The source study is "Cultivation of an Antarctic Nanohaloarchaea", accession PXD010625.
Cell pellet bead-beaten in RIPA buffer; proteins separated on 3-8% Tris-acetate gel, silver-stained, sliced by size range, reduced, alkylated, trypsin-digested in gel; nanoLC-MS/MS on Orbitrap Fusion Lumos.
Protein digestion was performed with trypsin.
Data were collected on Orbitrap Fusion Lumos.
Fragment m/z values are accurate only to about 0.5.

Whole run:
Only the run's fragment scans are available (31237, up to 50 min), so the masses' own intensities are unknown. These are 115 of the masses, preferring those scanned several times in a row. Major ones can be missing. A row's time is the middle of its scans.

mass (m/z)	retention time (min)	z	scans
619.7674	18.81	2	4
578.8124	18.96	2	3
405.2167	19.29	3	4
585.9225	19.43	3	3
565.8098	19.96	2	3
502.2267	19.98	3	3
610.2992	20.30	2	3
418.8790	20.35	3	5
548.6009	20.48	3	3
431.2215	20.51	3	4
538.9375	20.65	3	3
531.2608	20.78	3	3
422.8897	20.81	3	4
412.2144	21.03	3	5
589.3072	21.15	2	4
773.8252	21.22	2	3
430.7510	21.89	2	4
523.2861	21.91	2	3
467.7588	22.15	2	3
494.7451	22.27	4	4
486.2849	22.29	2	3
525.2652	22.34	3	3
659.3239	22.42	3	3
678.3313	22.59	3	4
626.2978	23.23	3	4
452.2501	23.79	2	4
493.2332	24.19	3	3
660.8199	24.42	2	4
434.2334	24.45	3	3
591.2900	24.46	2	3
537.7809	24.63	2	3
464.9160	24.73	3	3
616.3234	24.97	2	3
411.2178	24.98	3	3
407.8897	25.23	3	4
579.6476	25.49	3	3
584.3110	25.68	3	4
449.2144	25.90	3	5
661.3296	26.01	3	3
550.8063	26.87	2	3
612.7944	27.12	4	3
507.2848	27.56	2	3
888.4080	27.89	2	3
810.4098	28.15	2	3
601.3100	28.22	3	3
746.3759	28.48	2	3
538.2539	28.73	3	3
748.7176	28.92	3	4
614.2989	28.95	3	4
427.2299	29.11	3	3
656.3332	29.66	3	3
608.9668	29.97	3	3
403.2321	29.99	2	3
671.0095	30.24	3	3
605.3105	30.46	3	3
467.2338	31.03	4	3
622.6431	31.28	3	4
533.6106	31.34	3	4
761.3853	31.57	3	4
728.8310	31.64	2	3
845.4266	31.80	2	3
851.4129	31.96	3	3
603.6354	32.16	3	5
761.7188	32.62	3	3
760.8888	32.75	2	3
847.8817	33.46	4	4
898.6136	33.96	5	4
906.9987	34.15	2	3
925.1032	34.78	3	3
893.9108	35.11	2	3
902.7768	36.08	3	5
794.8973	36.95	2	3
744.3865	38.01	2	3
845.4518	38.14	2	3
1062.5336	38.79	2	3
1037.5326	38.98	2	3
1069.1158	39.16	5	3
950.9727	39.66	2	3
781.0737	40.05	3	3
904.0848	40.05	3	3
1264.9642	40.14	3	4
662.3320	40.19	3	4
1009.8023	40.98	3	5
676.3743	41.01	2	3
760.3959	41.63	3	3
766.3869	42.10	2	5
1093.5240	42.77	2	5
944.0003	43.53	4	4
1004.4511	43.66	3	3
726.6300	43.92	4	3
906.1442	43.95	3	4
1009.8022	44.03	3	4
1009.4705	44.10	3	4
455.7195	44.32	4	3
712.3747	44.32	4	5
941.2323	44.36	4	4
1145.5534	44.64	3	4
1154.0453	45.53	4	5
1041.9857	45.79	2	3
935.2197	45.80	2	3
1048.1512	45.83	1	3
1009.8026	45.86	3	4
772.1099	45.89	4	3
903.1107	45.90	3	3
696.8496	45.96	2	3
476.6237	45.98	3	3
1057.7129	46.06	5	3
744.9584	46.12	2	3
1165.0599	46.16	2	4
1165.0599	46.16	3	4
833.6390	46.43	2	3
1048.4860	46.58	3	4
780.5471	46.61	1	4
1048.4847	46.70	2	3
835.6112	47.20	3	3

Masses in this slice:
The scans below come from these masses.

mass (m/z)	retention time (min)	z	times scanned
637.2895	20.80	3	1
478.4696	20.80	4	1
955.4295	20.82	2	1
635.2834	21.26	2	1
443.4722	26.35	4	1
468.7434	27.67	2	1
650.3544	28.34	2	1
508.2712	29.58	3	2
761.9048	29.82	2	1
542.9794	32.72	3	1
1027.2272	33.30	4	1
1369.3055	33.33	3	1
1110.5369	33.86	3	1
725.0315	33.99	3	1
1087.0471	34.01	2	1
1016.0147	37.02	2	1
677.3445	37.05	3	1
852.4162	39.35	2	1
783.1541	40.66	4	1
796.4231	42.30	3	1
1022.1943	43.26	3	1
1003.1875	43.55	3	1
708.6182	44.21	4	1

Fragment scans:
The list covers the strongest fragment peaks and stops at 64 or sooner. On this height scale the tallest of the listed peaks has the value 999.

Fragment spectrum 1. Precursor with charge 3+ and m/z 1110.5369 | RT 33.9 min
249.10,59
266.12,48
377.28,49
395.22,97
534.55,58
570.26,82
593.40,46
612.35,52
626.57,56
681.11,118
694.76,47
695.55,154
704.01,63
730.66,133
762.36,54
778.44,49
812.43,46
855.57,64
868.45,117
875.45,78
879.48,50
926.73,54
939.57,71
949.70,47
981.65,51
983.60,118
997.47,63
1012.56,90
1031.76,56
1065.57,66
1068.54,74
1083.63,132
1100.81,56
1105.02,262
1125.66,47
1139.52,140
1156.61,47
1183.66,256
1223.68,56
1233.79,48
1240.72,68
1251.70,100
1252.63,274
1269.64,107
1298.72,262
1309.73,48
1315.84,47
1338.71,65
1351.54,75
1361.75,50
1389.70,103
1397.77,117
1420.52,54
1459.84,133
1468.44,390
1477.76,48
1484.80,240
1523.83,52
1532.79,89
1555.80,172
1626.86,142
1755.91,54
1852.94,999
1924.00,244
Peptide call: QHEPHAEGQAALHAPEAASVDAEQYVYALAR (confidence 99%)
Explained peaks:
- 249.10: b2-NH3+
- 266.12: b2+
- 377.28: b3-H2O+
- 395.22: b3+
- 593.40: y5+
- 612.35: b5-NH3+
- 704.01: b13++
- 778.44: y14++
- 812.43: b7-NH3+
- 855.57: y7+
- 868.45: b8-H2O+
- 983.60: y8+
- 997.47: b9-NH3+
- 1068.54: b10-NH3+
- 1139.52: b11-NH3+
- 1156.61: b11+
- 1183.66: y10+
- 1252.63: b12-NH3+
- 1269.64: b12+
- 1298.72: y11+
- 1315.84: y25++
- 1389.70: b13-NH3+
- 1397.77: y12+
- 1468.44: y28++
- 1477.76: b14+
- 1484.80: y13+
- 1523.83: y29-H2O++
- 1532.79: y29++
- 1555.80: y14+
- 1626.86: y15+
- 1755.91: y16+
- 1852.94: y17+
- 1924.00: y18+

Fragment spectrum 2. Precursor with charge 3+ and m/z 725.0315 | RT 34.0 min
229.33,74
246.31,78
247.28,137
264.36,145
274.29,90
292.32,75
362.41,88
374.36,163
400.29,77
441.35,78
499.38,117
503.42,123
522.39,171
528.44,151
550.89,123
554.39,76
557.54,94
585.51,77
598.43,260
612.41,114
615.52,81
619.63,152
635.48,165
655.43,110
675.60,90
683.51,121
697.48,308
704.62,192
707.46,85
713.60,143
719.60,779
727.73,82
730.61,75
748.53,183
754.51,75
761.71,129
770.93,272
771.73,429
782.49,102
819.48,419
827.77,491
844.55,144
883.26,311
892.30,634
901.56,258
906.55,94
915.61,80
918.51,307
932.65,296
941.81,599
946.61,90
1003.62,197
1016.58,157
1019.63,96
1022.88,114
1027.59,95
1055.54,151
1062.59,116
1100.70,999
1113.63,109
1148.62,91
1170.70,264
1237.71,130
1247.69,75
Peptide call: QYVELSTDHPAIALLC(cam)SQK (confidence 90%)
Explained peaks:
- 274.29: b2-H2O+
- 292.32: b2+
- 362.41: y3+
- 503.42: b4-NH3+
- 522.39: y4+
- 528.44: b9-H2O++
- 550.89: y10++
- 612.41: b11-H2O++
- 615.52: b5-H2O+
- 619.63: y11++
- 635.48: y5+
- 704.62: b13-H2O++
- 713.60: b13++
- 727.73: y13++
- 730.61: y6-H2O+
- 748.53: y6+
- 770.93: y14++
- 819.48: y7+
- 827.77: y15++
- 883.26: y16-H2O++
- 892.30: y16++
- 906.55: b16++
- 915.61: y8-NH3+
- 918.51: b8-H2O+
- 932.65: y8+
- 941.81: y17++
- 1003.62: y9+
- 1100.70: y10+
- 1170.70: b10+
- 1237.71: y11+

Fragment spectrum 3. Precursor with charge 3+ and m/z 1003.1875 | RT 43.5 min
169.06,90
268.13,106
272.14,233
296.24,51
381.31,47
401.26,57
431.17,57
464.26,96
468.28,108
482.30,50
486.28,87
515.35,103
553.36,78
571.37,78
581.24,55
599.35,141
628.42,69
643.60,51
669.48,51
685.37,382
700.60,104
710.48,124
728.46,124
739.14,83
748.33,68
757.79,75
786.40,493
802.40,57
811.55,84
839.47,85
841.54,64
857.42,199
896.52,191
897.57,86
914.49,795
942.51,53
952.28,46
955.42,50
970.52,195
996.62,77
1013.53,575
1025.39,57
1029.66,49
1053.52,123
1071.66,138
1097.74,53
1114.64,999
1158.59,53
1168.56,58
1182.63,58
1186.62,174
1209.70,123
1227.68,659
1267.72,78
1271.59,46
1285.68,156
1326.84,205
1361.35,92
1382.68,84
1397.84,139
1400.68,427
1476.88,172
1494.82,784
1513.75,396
Peptide call: ELEGGIEELTDVDLPAVLTVQTGLNEPR (confidence 99%)
Explained peaks:
- 272.14: y2+
- 401.26: y3+
- 468.28: b5-H2O+
- 486.28: b5+
- 515.35: y4+
- 571.37: a6+
- 581.24: b6-H2O+
- 599.35: b6+
- 628.42: y5+
- 685.37: y6+
- 728.46: b7+
- 739.14: y14-H2O++
- 786.40: y7+
- 839.47: b8-H2O+
- 841.54: b16++
- 857.42: b8+
- 896.52: y8-H2O+
- 897.57: y8-H2O+ M+1
- 914.49: y8+
- 942.51: a9+
- 970.52: b9+
- 996.62: y9-NH3+
- 1013.53: y9+
- 1053.52: b10-H2O+
- 1071.66: b10+
- 1114.64: y10+
- 1158.59: a11+
- 1168.56: b11-H2O+
- 1186.62: b11+
- 1209.70: y11-H2O+
- 1227.68: y11+
- 1267.72: b12-H2O+
- 1285.68: b12+
- 1326.84: y12+
- 1382.68: b13-H2O+
- 1397.84: y13+
- 1400.68: b13+
- 1476.88: y14-H2O+
- 1494.82: y14+
- 1513.75: b14+

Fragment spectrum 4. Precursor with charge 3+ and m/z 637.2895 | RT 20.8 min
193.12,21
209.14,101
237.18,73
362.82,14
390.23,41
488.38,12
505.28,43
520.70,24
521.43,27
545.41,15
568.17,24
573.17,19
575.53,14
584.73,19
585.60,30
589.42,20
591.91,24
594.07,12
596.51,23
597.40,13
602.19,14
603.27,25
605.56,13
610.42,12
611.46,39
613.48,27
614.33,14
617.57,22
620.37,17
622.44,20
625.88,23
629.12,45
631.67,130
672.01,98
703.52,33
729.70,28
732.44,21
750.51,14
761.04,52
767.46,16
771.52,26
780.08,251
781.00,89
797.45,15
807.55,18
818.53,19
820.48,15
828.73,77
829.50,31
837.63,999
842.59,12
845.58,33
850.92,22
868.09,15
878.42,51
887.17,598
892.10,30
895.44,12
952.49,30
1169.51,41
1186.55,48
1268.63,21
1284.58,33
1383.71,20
Peptide call: HVDTDRPHGQFDDNTR (confidence 99%)
Explained peaks:
- 209.14: a2+
- 237.18: b2+
- 390.23: y3+
- 505.28: y4+
- 568.17: b5+
- 603.27: y5-NH3+
- 631.67: precursor-H2O+++
- 672.01: y11++
- 703.52: b12++
- 761.04: b13++
- 780.08: y13++
- 837.63: y14++
- 887.17: y15++
- 895.44: y7+
- 952.49: y8+
- 1169.51: y10-NH3+
- 1186.55: y10+

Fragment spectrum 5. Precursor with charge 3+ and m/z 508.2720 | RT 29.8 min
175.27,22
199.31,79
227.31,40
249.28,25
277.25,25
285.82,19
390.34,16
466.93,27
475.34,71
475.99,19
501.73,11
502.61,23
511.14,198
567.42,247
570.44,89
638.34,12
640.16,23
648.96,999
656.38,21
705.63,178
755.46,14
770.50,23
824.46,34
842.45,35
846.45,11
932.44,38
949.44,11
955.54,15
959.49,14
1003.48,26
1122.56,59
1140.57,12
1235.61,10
Peptide call: LLYLAPNERYDR (confidence 99%)
Explained peaks:
- 175.27: y1+
- 199.31: a2+
- 227.31: b2+
- 390.34: b3+
- 511.14: y8++
- 567.42: y9++
- 648.96: y10++
- 705.63: y11++
- 932.44: y7-NH3+
- 1003.48: y8-NH3+

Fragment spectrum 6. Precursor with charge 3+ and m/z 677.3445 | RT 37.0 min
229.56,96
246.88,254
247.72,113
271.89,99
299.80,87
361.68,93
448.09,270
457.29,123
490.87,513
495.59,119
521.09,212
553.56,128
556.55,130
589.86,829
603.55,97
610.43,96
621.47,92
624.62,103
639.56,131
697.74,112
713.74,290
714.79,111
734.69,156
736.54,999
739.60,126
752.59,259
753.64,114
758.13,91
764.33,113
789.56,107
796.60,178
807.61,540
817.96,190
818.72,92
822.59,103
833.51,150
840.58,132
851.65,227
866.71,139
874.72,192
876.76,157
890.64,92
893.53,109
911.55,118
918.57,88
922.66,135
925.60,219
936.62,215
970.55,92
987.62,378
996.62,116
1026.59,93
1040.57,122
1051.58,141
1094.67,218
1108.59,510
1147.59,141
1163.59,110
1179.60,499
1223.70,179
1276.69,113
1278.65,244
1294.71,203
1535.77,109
Peptide call: GLGAPVGSIVAGDEAFVEDAR (confidence 99%)
Explained peaks:
- 589.86: y11++
- 603.55: b14-H2O++
- 621.47: b8-H2O+
- 736.54: y6+
- 752.59: b9+
- 753.64: b9+ M+1
- 807.61: y7+
- 817.96: y16++
- 851.65: b10+
- 866.71: y17++
- 918.57: y8-H2O+
- 922.66: b11+
- 936.62: y8+
- 1051.58: y9+
- 1094.67: b13+
- 1108.59: y10+
- 1179.60: y11+
- 1223.70: b14+
- 1278.65: y12+
- 1294.71: b15+
- 1535.77: y15+

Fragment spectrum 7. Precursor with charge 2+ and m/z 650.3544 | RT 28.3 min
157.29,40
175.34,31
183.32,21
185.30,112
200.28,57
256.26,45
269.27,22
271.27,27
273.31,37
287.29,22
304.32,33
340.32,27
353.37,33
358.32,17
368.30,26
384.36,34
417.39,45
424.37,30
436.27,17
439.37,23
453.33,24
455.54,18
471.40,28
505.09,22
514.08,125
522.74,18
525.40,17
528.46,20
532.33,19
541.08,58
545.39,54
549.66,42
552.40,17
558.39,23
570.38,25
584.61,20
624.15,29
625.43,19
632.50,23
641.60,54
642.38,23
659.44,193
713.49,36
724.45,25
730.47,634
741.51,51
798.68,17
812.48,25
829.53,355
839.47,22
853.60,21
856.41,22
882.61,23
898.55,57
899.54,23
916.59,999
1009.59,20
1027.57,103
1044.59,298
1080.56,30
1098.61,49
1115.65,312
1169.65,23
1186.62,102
Peptide call: LAAQSVANQLER (confidence 99%)
Explained peaks:
- 175.34: y1+
- 185.30: b2+
- 256.26: b3+
- 287.29: y2-NH3+
- 304.32: y2+
- 384.36: b4+
- 417.39: y3+
- 453.33: b5-H2O+
- 471.40: b5+
- 514.08: y9-H2O++
- 528.46: y4-NH3+
- 545.39: y4+
- 552.40: b6-H2O+
- 558.39: y10++
- 570.38: b6+
- 659.44: y5+
- 713.49: y6-NH3+
- 730.47: y6+
- 812.48: y7-NH3+
- 829.53: y7+
- 898.55: y8-H2O+
- 916.59: y8+
- 1027.57: y9-NH3+
- 1044.59: y9+
- 1098.61: y10-NH3+
- 1115.65: y10+
- 1169.65: y11-NH3+
- 1186.62: y11+

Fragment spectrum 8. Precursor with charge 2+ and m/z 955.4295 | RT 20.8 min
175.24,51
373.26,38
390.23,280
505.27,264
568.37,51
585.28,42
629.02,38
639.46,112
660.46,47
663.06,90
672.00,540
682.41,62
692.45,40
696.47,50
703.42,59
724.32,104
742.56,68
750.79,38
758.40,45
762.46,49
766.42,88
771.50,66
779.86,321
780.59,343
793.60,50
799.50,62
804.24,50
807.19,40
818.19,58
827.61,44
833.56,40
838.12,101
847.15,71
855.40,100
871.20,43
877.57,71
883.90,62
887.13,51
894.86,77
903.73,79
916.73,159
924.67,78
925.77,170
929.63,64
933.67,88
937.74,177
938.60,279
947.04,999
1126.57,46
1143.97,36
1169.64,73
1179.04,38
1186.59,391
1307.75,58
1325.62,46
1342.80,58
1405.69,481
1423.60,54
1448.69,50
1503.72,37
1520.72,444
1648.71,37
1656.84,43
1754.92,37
The same neutral mass as scan 4, in a different charge state and at about the same time. The peaks in common include scan 4's b5+, y3+, y4+, y10+, y11++, y13++ and y15++.
Peptide call: HVDTDRPHGQFDDNTR (confidence 99%)
Explained peaks:
- 175.24: y1+
- 373.26: y3-NH3+
- 390.23: y3+
- 505.27: y4+
- 568.37: b5+
- 663.06: y11-H2O++
- 672.00: y11++
- 696.47: a6+
- 724.32: b6+
- 779.86: y13++
- 877.57: y7-H2O+
- 887.13: y15++
- 1126.57: b10-NH3+
- 1169.64: y10-NH3+
- 1186.59: y10+
- 1325.62: y11-NH3+
- 1342.80: y11+
- 1405.69: b12+
- 1503.72: b13-NH3+
- 1520.72: b13+
- 1656.84: y14-NH3+
- 1754.92: y15-H2O+

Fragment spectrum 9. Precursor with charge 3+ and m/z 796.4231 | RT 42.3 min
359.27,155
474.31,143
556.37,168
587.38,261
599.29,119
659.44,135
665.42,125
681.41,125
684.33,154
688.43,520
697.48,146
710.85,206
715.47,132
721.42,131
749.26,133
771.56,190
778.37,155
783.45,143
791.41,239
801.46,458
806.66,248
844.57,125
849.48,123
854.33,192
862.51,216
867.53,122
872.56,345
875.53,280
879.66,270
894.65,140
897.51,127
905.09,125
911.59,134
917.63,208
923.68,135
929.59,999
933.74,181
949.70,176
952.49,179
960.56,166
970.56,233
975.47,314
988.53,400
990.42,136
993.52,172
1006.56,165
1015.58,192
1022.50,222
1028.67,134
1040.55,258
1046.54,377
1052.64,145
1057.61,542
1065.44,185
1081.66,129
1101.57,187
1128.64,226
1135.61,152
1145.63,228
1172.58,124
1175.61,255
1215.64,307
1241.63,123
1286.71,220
Peptide call: LSSTWGAGDIIASAQGALTLDAIR (confidence 99%)
Explained peaks:
- 359.27: y3+
- 474.31: y4+
- 587.38: y5+
- 688.43: y6+
- 801.46: y7+
- 872.56: y8+
- 875.53: b9+
- 911.59: y9-H2O+
- 929.59: y9+
- 988.53: b10+
- 1057.61: y10+
- 1101.57: b11+
- 1128.64: y11+
- 1172.58: b12+
- 1215.64: y12+
- 1241.63: b13-H2O+
- 1286.71: y13+

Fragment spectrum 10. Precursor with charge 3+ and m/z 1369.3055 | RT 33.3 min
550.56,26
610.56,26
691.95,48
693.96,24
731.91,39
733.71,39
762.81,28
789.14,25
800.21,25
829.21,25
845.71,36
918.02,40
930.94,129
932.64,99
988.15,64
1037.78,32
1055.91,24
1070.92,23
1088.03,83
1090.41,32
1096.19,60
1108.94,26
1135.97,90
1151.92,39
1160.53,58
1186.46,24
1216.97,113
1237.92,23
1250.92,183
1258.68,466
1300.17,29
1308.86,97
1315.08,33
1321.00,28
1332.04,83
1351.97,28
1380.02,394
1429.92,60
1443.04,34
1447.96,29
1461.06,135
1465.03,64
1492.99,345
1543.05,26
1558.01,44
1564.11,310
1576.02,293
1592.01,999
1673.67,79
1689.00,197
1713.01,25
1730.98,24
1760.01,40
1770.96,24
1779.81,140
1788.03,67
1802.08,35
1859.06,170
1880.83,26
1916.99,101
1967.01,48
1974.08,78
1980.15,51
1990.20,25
Peptide call: AAEATESGRFDDEIVPVETDDGLIDEDEGIRPDTTAEK (confidence 95%)
Explained peaks:
- 1070.92: y10-NH3+
- 1088.03: y10+
- 1135.97: b11+
- 1216.97: y11+
- 1250.92: b12+
- 1332.04: y12+
- 1380.02: b13+
- 1443.04: y13-H2O+
- 1461.06: y13+
- 1492.99: b14+
- 1558.01: y14-H2O+
- 1564.11: a15+
- 1576.02: y14+
- 1592.01: b15+
- 1673.67: b31++
- 1689.00: y15+ or b16+
- 1788.03: b17+
- 1802.08: y16+
- 1859.06: y17+
- 1880.83: b35++
- 1916.99: b18+

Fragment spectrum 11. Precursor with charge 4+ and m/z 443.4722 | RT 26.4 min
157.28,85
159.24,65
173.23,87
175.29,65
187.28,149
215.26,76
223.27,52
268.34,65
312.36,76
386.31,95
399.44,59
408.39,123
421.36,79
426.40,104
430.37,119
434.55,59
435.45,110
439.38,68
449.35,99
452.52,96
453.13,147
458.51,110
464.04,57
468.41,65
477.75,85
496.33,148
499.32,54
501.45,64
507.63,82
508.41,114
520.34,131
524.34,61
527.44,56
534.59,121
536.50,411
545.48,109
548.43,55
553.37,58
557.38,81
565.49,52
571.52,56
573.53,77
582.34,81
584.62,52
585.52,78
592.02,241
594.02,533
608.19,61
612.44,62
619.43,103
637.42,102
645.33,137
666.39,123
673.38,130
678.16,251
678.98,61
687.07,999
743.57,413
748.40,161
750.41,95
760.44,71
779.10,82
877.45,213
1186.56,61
Peptide call: ITALWDGHEEVAHHR (confidence 99%)
Explained peaks:
- 159.24: imm. W
- 175.29: y1+
- 187.28: a2+
- 215.26: b2+
- 268.34: b3-H2O+
- 312.36: y2+
- 399.44: b4+
- 430.37: y7-H2O++
- 449.35: y3+
- 458.51: y11+++
- 496.33: y12+++
- 507.63: y8++
- 520.34: y4+
- 536.50: y9++
- 557.38: a5+
- 594.02: y10++
- 619.43: y5+
- 687.07: y11++
- 743.57: y12++
- 748.40: y6+
- 779.10: y13++
- 877.45: y7+
- 1186.56: y10+

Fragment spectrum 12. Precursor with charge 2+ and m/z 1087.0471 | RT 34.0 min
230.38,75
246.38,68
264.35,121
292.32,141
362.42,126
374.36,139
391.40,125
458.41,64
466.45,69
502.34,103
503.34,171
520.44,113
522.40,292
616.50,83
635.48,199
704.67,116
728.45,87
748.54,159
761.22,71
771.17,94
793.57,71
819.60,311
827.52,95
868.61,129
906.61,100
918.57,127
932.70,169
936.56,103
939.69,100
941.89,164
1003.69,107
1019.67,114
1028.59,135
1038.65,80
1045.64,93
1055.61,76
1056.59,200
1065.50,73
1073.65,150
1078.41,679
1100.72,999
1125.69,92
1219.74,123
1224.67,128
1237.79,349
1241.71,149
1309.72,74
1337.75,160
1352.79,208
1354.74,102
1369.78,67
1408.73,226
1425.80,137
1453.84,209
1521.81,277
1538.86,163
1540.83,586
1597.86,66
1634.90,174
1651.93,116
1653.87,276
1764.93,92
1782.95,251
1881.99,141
The same neutral mass as scan 2, in a different charge state and at about the same time. The peaks in common include scan 2's y7+, y8+, y9+, y10+, y11+, y14++, y15++ and y17++.
Peptide call: QYVELSTDHPAIALLC(cam)SQK (confidence 99%)
Explained peaks:
- 264.35: a2+
- 292.32: b2+
- 362.42: y3+
- 374.36: b3-NH3+
- 391.40: b3+
- 502.34: b4-H2O+ or y9++
- 503.34: b4-NH3+
- 520.44: b4+
- 522.40: y4+
- 616.50: b5-NH3+
- 635.48: y5+
- 748.54: y6+
- 761.22: b14-H2O++
- 771.17: y14++
- 793.57: a7+
- 819.60: y7+
- 827.52: y15++
- 906.61: b16++
- 918.57: b8-H2O+
- 932.70: y8+
- 936.56: b8+
- 941.89: y17++
- 1003.69: y9+
- 1045.64: a9+
- 1055.61: b9-H2O+
- 1056.59: b9-NH3+
- 1073.65: b9+
- 1078.41: precursor-H2O++
- 1100.72: y10+
- 1219.74: y11-H2O+
- 1224.67: b11-NH3+
- 1237.79: y11+
- 1241.71: b11+
- 1337.75: b12-NH3+
- 1352.79: y12+
- 1354.74: b12+
- 1408.73: b13-NH3+
- 1425.80: b13+
- 1453.84: y13+
- 1521.81: b14-NH3+
- 1538.86: b14+
- 1540.83: y14+
- 1634.90: b15-NH3+
- 1651.93: b15+
- 1653.87: y15+
- 1764.93: y16-H2O+
- 1782.95: y16+
- 1881.99: y17+ or b17-NH3+

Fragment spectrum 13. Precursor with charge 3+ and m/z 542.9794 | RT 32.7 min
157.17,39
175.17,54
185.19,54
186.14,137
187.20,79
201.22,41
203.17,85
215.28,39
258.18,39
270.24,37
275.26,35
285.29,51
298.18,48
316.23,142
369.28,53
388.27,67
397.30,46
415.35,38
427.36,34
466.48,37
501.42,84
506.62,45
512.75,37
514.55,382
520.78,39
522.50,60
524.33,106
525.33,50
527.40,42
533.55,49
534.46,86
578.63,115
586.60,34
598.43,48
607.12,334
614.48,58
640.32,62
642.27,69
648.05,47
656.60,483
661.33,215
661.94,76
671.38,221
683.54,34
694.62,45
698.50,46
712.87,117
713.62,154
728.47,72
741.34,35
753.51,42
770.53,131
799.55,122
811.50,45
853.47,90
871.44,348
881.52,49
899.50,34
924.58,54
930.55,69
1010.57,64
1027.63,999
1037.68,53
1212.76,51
Peptide call: SDIVGKPMANLLIQK (confidence 99%)
Explained peaks:
- 175.17: a2+
- 203.17: b2+
- 258.18: y2-NH3+
- 275.26: y2+
- 298.18: b3-H2O+
- 316.23: b3+
- 388.27: y3+
- 397.30: b4-H2O+
- 415.35: b4+
- 501.42: y4+
- 514.55: y9++
- 578.63: y10++
- 607.12: y11++
- 614.48: y5+
- 656.60: y12++
- 712.87: y13++
- 728.47: y6+
- 770.53: y14++
- 799.55: y7+
- 881.52: b9-H2O+
- 899.50: b9+
- 930.55: y8+
- 1010.57: y9-NH3+
- 1027.63: y9+
- 1212.76: y11+

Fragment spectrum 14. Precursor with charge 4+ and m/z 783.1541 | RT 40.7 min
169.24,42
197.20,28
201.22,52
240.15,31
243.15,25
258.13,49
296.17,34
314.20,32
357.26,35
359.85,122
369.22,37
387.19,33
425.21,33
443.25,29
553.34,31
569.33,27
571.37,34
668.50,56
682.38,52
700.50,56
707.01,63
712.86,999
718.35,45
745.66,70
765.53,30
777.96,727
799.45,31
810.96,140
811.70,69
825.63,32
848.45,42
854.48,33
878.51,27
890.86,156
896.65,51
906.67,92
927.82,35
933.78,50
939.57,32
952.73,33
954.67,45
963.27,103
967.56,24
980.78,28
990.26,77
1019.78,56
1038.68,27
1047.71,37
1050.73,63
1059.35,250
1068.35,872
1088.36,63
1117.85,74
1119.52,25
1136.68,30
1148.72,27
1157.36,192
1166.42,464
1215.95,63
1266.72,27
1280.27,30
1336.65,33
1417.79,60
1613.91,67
Peptide call: EALEQEVPVPIIYQALAERFDSRNEGR (confidence 99%)
Explained peaks:
- 201.22: b2+
- 296.17: b3-H2O+
- 314.20: b3+
- 359.85: y6++
- 425.21: b4-H2O+
- 443.25: b4+
- 553.34: b5-H2O+
- 571.37: b5+
- 682.38: b6-H2O+
- 712.86: y18+++
- 718.35: y6+
- 777.96: y20+++
- 799.45: b7+
- 810.96: y21+++
- 878.51: b8-H2O+
- 890.86: y23-H2O+++ or y23-NH3+++
- 906.67: y15++
- 963.27: y16++
- 1019.78: y17++
- 1059.35: y18-H2O++ or y18-NH3++
- 1068.35: y18++
- 1117.85: y19++
- 1119.52: y9-NH3+
- 1136.68: y9+
- 1157.36: y20-H2O++
- 1166.42: y20++
- 1215.95: y21++
- 1280.27: y22++
- 1336.65: y11+

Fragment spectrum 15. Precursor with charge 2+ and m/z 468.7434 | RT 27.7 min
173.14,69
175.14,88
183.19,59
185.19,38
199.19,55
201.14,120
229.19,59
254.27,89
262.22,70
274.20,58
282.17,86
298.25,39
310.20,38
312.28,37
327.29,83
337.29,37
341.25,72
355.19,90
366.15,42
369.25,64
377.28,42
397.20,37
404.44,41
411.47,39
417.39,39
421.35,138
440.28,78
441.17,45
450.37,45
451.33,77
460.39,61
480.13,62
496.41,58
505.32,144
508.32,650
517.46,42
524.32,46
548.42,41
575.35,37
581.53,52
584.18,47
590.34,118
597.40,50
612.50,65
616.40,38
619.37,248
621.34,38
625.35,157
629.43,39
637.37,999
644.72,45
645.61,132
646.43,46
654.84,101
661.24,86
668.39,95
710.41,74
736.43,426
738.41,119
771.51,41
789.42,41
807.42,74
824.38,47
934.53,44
Peptide call: EAVESFVR (confidence 99%)
Explained peaks:
- 173.14: a2+
- 175.14: y1+
- 183.19: b2-H2O+
- 201.14: b2+
- 274.20: y2+
- 282.17: b3-H2O+
- 421.35: y3+
- 508.32: y4+
- 619.37: y5-H2O+
- 637.37: y5+
- 736.43: y6+
- 789.42: y7-H2O+
- 807.42: y7+

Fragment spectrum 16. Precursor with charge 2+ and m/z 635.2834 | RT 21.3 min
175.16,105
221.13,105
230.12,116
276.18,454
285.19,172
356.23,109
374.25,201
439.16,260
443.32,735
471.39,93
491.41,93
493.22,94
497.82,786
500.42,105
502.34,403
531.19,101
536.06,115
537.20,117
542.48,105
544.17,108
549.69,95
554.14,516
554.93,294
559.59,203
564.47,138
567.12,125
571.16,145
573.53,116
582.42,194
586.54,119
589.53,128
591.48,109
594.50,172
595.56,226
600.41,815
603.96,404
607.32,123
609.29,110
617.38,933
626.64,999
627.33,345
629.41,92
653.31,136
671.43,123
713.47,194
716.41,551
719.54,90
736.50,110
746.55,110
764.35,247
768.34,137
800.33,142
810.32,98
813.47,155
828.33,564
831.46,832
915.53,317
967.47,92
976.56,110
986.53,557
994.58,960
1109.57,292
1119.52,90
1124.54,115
Peptide call: C(cam)DYDVDKAQR (confidence 90%)
Explained peaks:
- 175.16: y1+
- 276.18: b2+
- 285.19: y2-H2O+
- 356.23: y3-H2O+
- 374.25: y3+
- 439.16: b3+
- 497.82: y8++
- 502.34: y4+
- 554.14: b4+
- 617.38: y5+
- 626.64: precursor-H2O++
- 653.31: b5+
- 716.41: y6+
- 768.34: b6+
- 813.47: y7-H2O+
- 831.46: y7+
- 967.47: b8+
- 976.56: y8-H2O+
- 994.58: y8+
- 1109.57: y9+

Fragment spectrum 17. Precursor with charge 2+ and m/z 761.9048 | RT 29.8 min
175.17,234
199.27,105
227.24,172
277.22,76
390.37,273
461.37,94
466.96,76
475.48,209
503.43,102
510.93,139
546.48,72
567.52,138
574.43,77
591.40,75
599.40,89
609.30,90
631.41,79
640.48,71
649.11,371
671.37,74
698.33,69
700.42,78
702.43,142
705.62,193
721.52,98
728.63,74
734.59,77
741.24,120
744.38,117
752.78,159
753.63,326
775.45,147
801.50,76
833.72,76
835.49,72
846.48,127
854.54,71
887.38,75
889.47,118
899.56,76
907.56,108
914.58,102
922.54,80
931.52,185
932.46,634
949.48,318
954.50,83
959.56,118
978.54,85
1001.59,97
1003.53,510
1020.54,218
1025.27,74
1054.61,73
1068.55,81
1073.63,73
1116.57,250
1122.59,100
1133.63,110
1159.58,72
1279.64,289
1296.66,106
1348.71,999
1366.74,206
Same neutral mass as scan 5, in a different charge state and at about the same time. Recurring here: scan 5's b2+, b3+, y1+, y8++, y9++, y10++ and y11++.
Peptide call: LLYLAPNERYDR (confidence 99%)
Explained peaks:
- 175.17: y1+
- 199.27: a2+
- 227.24: b2+
- 390.37: b3+
- 475.48: y7++ or a4+
- 503.43: b4+
- 510.93: y8++
- 546.48: a5+
- 567.52: y9++
- 574.43: b5+
- 591.40: y4-H2O+
- 609.30: y4+
- 649.11: y10++
- 671.37: b6+
- 705.62: y11++
- 752.78: precursor-H2O++
- 835.49: y6-NH3+
- 914.58: b8+
- 931.52: y7-H2O+
- 932.46: y7-NH3+
- 949.48: y7+
- 1003.53: y8-NH3+
- 1020.54: y8+
- 1116.57: y9-NH3+
- 1133.63: y9+
- 1279.64: y10-NH3+
- 1296.66: y10+
- 1348.71: b11+

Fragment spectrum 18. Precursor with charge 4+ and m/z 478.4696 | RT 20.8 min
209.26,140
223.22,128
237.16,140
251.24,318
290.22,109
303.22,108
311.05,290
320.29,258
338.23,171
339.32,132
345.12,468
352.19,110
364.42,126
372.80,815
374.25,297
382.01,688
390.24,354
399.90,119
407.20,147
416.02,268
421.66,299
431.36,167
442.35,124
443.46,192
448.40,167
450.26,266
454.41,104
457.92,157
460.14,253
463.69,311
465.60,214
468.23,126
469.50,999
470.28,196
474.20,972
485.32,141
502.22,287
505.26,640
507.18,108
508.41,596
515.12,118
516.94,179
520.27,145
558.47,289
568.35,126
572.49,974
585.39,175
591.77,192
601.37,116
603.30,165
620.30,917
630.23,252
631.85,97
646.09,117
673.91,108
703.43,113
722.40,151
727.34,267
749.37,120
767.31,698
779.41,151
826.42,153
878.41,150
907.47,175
Peptide call: HVDTDRPHGQFDDNTR as its M+1 isotope (confidence 99%)
Explained peaks:
- 209.26: a2+
- 237.16: b2+
- 352.19: b3+
- 382.01: b10+++
- 390.24: y3+
- 448.40: y7++ or y11+++
- 469.50: b12+++
- 505.26: y4+
- 508.41: b9++
- 568.35: b5+
- 572.49: b10++
- 603.30: y5-NH3+
- 620.30: y5+
- 646.09: b11++
- 703.43: b12++
- 749.37: y6-H2O+
- 767.31: y6+

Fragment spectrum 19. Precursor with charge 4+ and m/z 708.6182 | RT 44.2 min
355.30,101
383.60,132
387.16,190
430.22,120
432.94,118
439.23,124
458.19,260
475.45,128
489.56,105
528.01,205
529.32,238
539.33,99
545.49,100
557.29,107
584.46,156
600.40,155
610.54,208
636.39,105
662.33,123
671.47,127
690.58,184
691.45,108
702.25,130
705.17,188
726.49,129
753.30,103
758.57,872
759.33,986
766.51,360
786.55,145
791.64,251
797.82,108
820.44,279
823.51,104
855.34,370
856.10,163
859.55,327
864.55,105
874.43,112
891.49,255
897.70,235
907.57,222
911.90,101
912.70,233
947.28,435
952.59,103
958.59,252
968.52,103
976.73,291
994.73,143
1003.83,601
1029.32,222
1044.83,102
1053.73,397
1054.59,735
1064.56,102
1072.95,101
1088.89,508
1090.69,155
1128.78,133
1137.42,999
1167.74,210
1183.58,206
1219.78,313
Peptide call: unidentified

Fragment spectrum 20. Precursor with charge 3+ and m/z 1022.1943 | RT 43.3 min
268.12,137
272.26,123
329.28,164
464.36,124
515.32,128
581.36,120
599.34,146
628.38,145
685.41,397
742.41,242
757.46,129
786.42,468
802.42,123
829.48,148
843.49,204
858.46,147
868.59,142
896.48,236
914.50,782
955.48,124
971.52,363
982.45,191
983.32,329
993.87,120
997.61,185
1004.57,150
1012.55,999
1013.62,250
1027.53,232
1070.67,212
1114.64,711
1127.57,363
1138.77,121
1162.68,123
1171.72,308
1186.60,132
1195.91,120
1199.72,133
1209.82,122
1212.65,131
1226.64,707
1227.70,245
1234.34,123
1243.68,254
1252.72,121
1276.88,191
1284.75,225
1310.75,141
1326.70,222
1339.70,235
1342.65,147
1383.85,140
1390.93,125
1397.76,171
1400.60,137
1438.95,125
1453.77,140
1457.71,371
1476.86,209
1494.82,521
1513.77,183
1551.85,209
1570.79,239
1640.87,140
Peptide call: ELEGGIE(cam)ELTDVDLPAVLTVQTGLNEPR (confidence 20%) / ELEGGIEE(cam)LTDVDLPAVLTVQTGLNEPR (confidence 20%) / ELEGGIEELTD(cam)VDLPAVLTVQTGLNEPR (confidence 20%) / ELEGGIEELTDVD(cam)LPAVLTVQTGLNEPR (confidence 15%) / another sequence or form (confidence 25%)
Explained peaks for the first candidate:
- 272.26: y2+
- 515.32: y4+
- 581.36: b6-H2O+
- 599.34: b6+
- 628.38: y5+
- 685.41: y6+
- 786.42: y7+
- 896.48: b8-H2O+ or y8-H2O+
- 914.50: y8+
- 1013.62: y9+
- 1027.53: b9+
- 1114.64: y10+
- 1227.70: y11+
- 1243.68: b11+
- 1326.70: y12+
- 1342.65: b12+
- 1397.76: y13+
- 1457.71: b13+
- 1476.86: y14-H2O+
- 1494.82: y14+
- 1570.79: b14+

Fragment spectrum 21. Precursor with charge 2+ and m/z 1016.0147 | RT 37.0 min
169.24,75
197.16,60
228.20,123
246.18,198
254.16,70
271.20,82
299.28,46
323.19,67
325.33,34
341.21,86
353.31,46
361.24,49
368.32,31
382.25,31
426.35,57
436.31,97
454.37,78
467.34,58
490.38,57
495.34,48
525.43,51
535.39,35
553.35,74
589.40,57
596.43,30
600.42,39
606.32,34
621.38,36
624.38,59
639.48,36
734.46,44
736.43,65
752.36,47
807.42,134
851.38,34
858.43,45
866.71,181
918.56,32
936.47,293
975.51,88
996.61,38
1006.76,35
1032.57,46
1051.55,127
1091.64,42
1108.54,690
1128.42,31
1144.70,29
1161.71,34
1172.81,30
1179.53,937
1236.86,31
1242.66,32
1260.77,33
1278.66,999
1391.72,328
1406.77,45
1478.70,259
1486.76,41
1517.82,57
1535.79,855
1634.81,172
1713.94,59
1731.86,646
Peptide call: GLGAPVGSIVAGDEAFVEDAR as its M+1 isotope (confidence 99%)
Explained peaks:
- 228.20: b3+
- 246.18: y2+
- 271.20: a4+
- 299.28: b4+
- 361.24: y3+
- 368.32: a5+
- 467.34: a6+
- 490.38: y4+
- 495.34: b6+
- 589.40: y5+
- 621.38: b8-H2O+
- 639.48: b8+
- 734.46: b9-H2O+
- 736.43: y6+
- 752.36: b9+
- 807.42: y7+
- 866.71: y17++
- 918.56: y8-H2O+
- 936.47: y8+
- 1006.76: precursor-H2O++
- 1051.55: y9+
- 1108.54: y10+
- 1179.53: y11+
- 1278.66: y12+
- 1391.72: y13+
- 1478.70: y14+
- 1517.82: y15-H2O+
- 1535.79: y15+
- 1634.81: y16+
- 1713.94: y17-H2O+
- 1731.86: y17+

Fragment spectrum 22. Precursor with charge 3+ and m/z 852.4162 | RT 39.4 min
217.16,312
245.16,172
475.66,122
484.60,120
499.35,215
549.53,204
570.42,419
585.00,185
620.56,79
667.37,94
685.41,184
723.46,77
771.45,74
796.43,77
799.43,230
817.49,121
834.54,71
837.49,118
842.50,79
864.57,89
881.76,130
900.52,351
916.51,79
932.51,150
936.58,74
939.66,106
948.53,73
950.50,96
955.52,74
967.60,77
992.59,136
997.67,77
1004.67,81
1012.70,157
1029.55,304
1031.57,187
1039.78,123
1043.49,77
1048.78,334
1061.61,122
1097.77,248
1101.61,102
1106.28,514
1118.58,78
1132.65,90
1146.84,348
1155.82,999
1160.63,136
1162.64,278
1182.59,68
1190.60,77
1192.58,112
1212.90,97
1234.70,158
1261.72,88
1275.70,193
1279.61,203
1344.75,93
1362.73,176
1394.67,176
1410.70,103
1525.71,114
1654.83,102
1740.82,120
Peptide call: MIVDAFDRLVDSYETNDAPNLR as its M+1 isotope (confidence 99%)
Explained peaks:
- 217.16: a2+
- 245.16: b2+
- 499.35: y4+
- 570.42: y5+
- 667.37: y6-H2O+
- 685.41: y6+
- 799.43: y7+
- 900.52: y8+
- 939.66: y16++
- 948.53: b8+
- 1029.55: y9+
- 1039.78: y18-H2O++
- 1043.49: b9-H2O+
- 1048.78: y18++
- 1061.61: b9+
- 1106.28: y19++
- 1132.65: a10+
- 1146.84: y20-H2O++
- 1155.82: y20++
- 1160.63: b10+
- 1190.60: b21++
- 1192.58: y10+
- 1275.70: b11+
- 1279.61: y11+
- 1344.75: b12-H2O+
- 1362.73: b12+
- 1394.67: y12+
- 1525.71: b13+
- 1654.83: b14+

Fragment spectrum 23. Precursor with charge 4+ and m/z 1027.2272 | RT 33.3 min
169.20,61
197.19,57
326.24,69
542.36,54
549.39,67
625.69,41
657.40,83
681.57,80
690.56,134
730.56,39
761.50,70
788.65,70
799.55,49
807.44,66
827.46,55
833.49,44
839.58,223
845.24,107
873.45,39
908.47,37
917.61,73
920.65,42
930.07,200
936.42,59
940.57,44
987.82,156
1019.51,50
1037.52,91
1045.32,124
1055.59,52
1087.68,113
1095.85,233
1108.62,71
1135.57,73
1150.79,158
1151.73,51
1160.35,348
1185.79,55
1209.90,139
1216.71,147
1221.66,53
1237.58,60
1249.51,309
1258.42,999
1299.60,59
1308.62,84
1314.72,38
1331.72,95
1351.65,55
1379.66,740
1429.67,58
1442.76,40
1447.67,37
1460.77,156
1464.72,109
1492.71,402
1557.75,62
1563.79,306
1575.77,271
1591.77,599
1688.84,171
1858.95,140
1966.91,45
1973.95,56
The same neutral mass as scan 10, in a different charge state and at about the same time. The peaks in common include that scan's b14+, b15+, y10+, y11+, y12+, y13+, y14+ and y17+.
Peptide call: AAEATESGRFDDEIVPVETDDGLIDEDEGIRPDTTAEK (confidence 99%)
Explained peaks:
- 326.24: b4-NH3+
- 549.39: y5+
- 681.57: b13-H2O++
- 690.56: b13++
- 761.50: y7+
- 788.65: y14++
- 845.24: b16++ or y15++
- 873.45: b9+
- 917.61: y8+
- 930.07: y17++
- 987.82: y18++
- 1045.32: y19++
- 1087.68: y10+
- 1095.85: y20++
- 1135.57: b11+
- 1160.35: y21++
- 1209.90: y22++ or b23++
- 1216.71: y11+
- 1221.66: y33+++
- 1258.42: y23++
- 1331.72: y12+
- 1351.65: a13+
- 1379.66: b13+
- 1442.76: y13-H2O+
- 1460.77: y13+
- 1464.72: a14+
- 1492.71: b14+
- 1557.75: y14-H2O+
- 1563.79: a15+
- 1575.77: y14+
- 1591.77: b15+
- 1688.84: y15+ or b16+
- 1858.95: y17+
- 1973.95: y18+

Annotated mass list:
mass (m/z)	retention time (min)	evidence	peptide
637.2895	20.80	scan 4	HVDTDRPHGQFDDNTR
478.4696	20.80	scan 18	HVDTDRPHGQFDDNTR as its M+1 isotope
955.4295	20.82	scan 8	HVDTDRPHGQFDDNTR
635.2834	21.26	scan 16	C(cam)DYDVDKAQR
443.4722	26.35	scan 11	ITALWDGHEEVAHHR
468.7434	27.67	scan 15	EAVESFVR
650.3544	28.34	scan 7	LAAQSVANQLER
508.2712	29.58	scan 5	LLYLAPNERYDR
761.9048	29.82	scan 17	LLYLAPNERYDR
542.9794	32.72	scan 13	SDIVGKPMANLLIQK
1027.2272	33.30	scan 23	AAEATESGRFDDEIVPVETDDGLIDEDEGIRPDTTAEK
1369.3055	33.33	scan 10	AAEATESGRFDDEIVPVETDDGLIDEDEGIRPDTTAEK
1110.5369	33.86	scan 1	QHEPHAEGQAALHAPEAASVDAEQYVYALAR
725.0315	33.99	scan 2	QYVELSTDHPAIALLC(cam)SQK
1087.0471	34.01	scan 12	QYVELSTDHPAIALLC(cam)SQK
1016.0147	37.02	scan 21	GLGAPVGSIVAGDEAFVEDAR as its M+1 isotope
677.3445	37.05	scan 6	GLGAPVGSIVAGDEAFVEDAR
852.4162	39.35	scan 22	MIVDAFDRLVDSYETNDAPNLR as its M+1 isotope
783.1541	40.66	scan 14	EALEQEVPVPIIYQALAERFDSRNEGR
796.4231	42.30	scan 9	LSSTWGAGDIIASAQGALTLDAIR
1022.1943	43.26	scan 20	ELEGGIE(cam)ELTDVDLPAVLTVQTGLNEPR (only a guess)
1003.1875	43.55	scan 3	ELEGGIEELTDVDLPAVLTVQTGLNEPR
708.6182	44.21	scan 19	unknown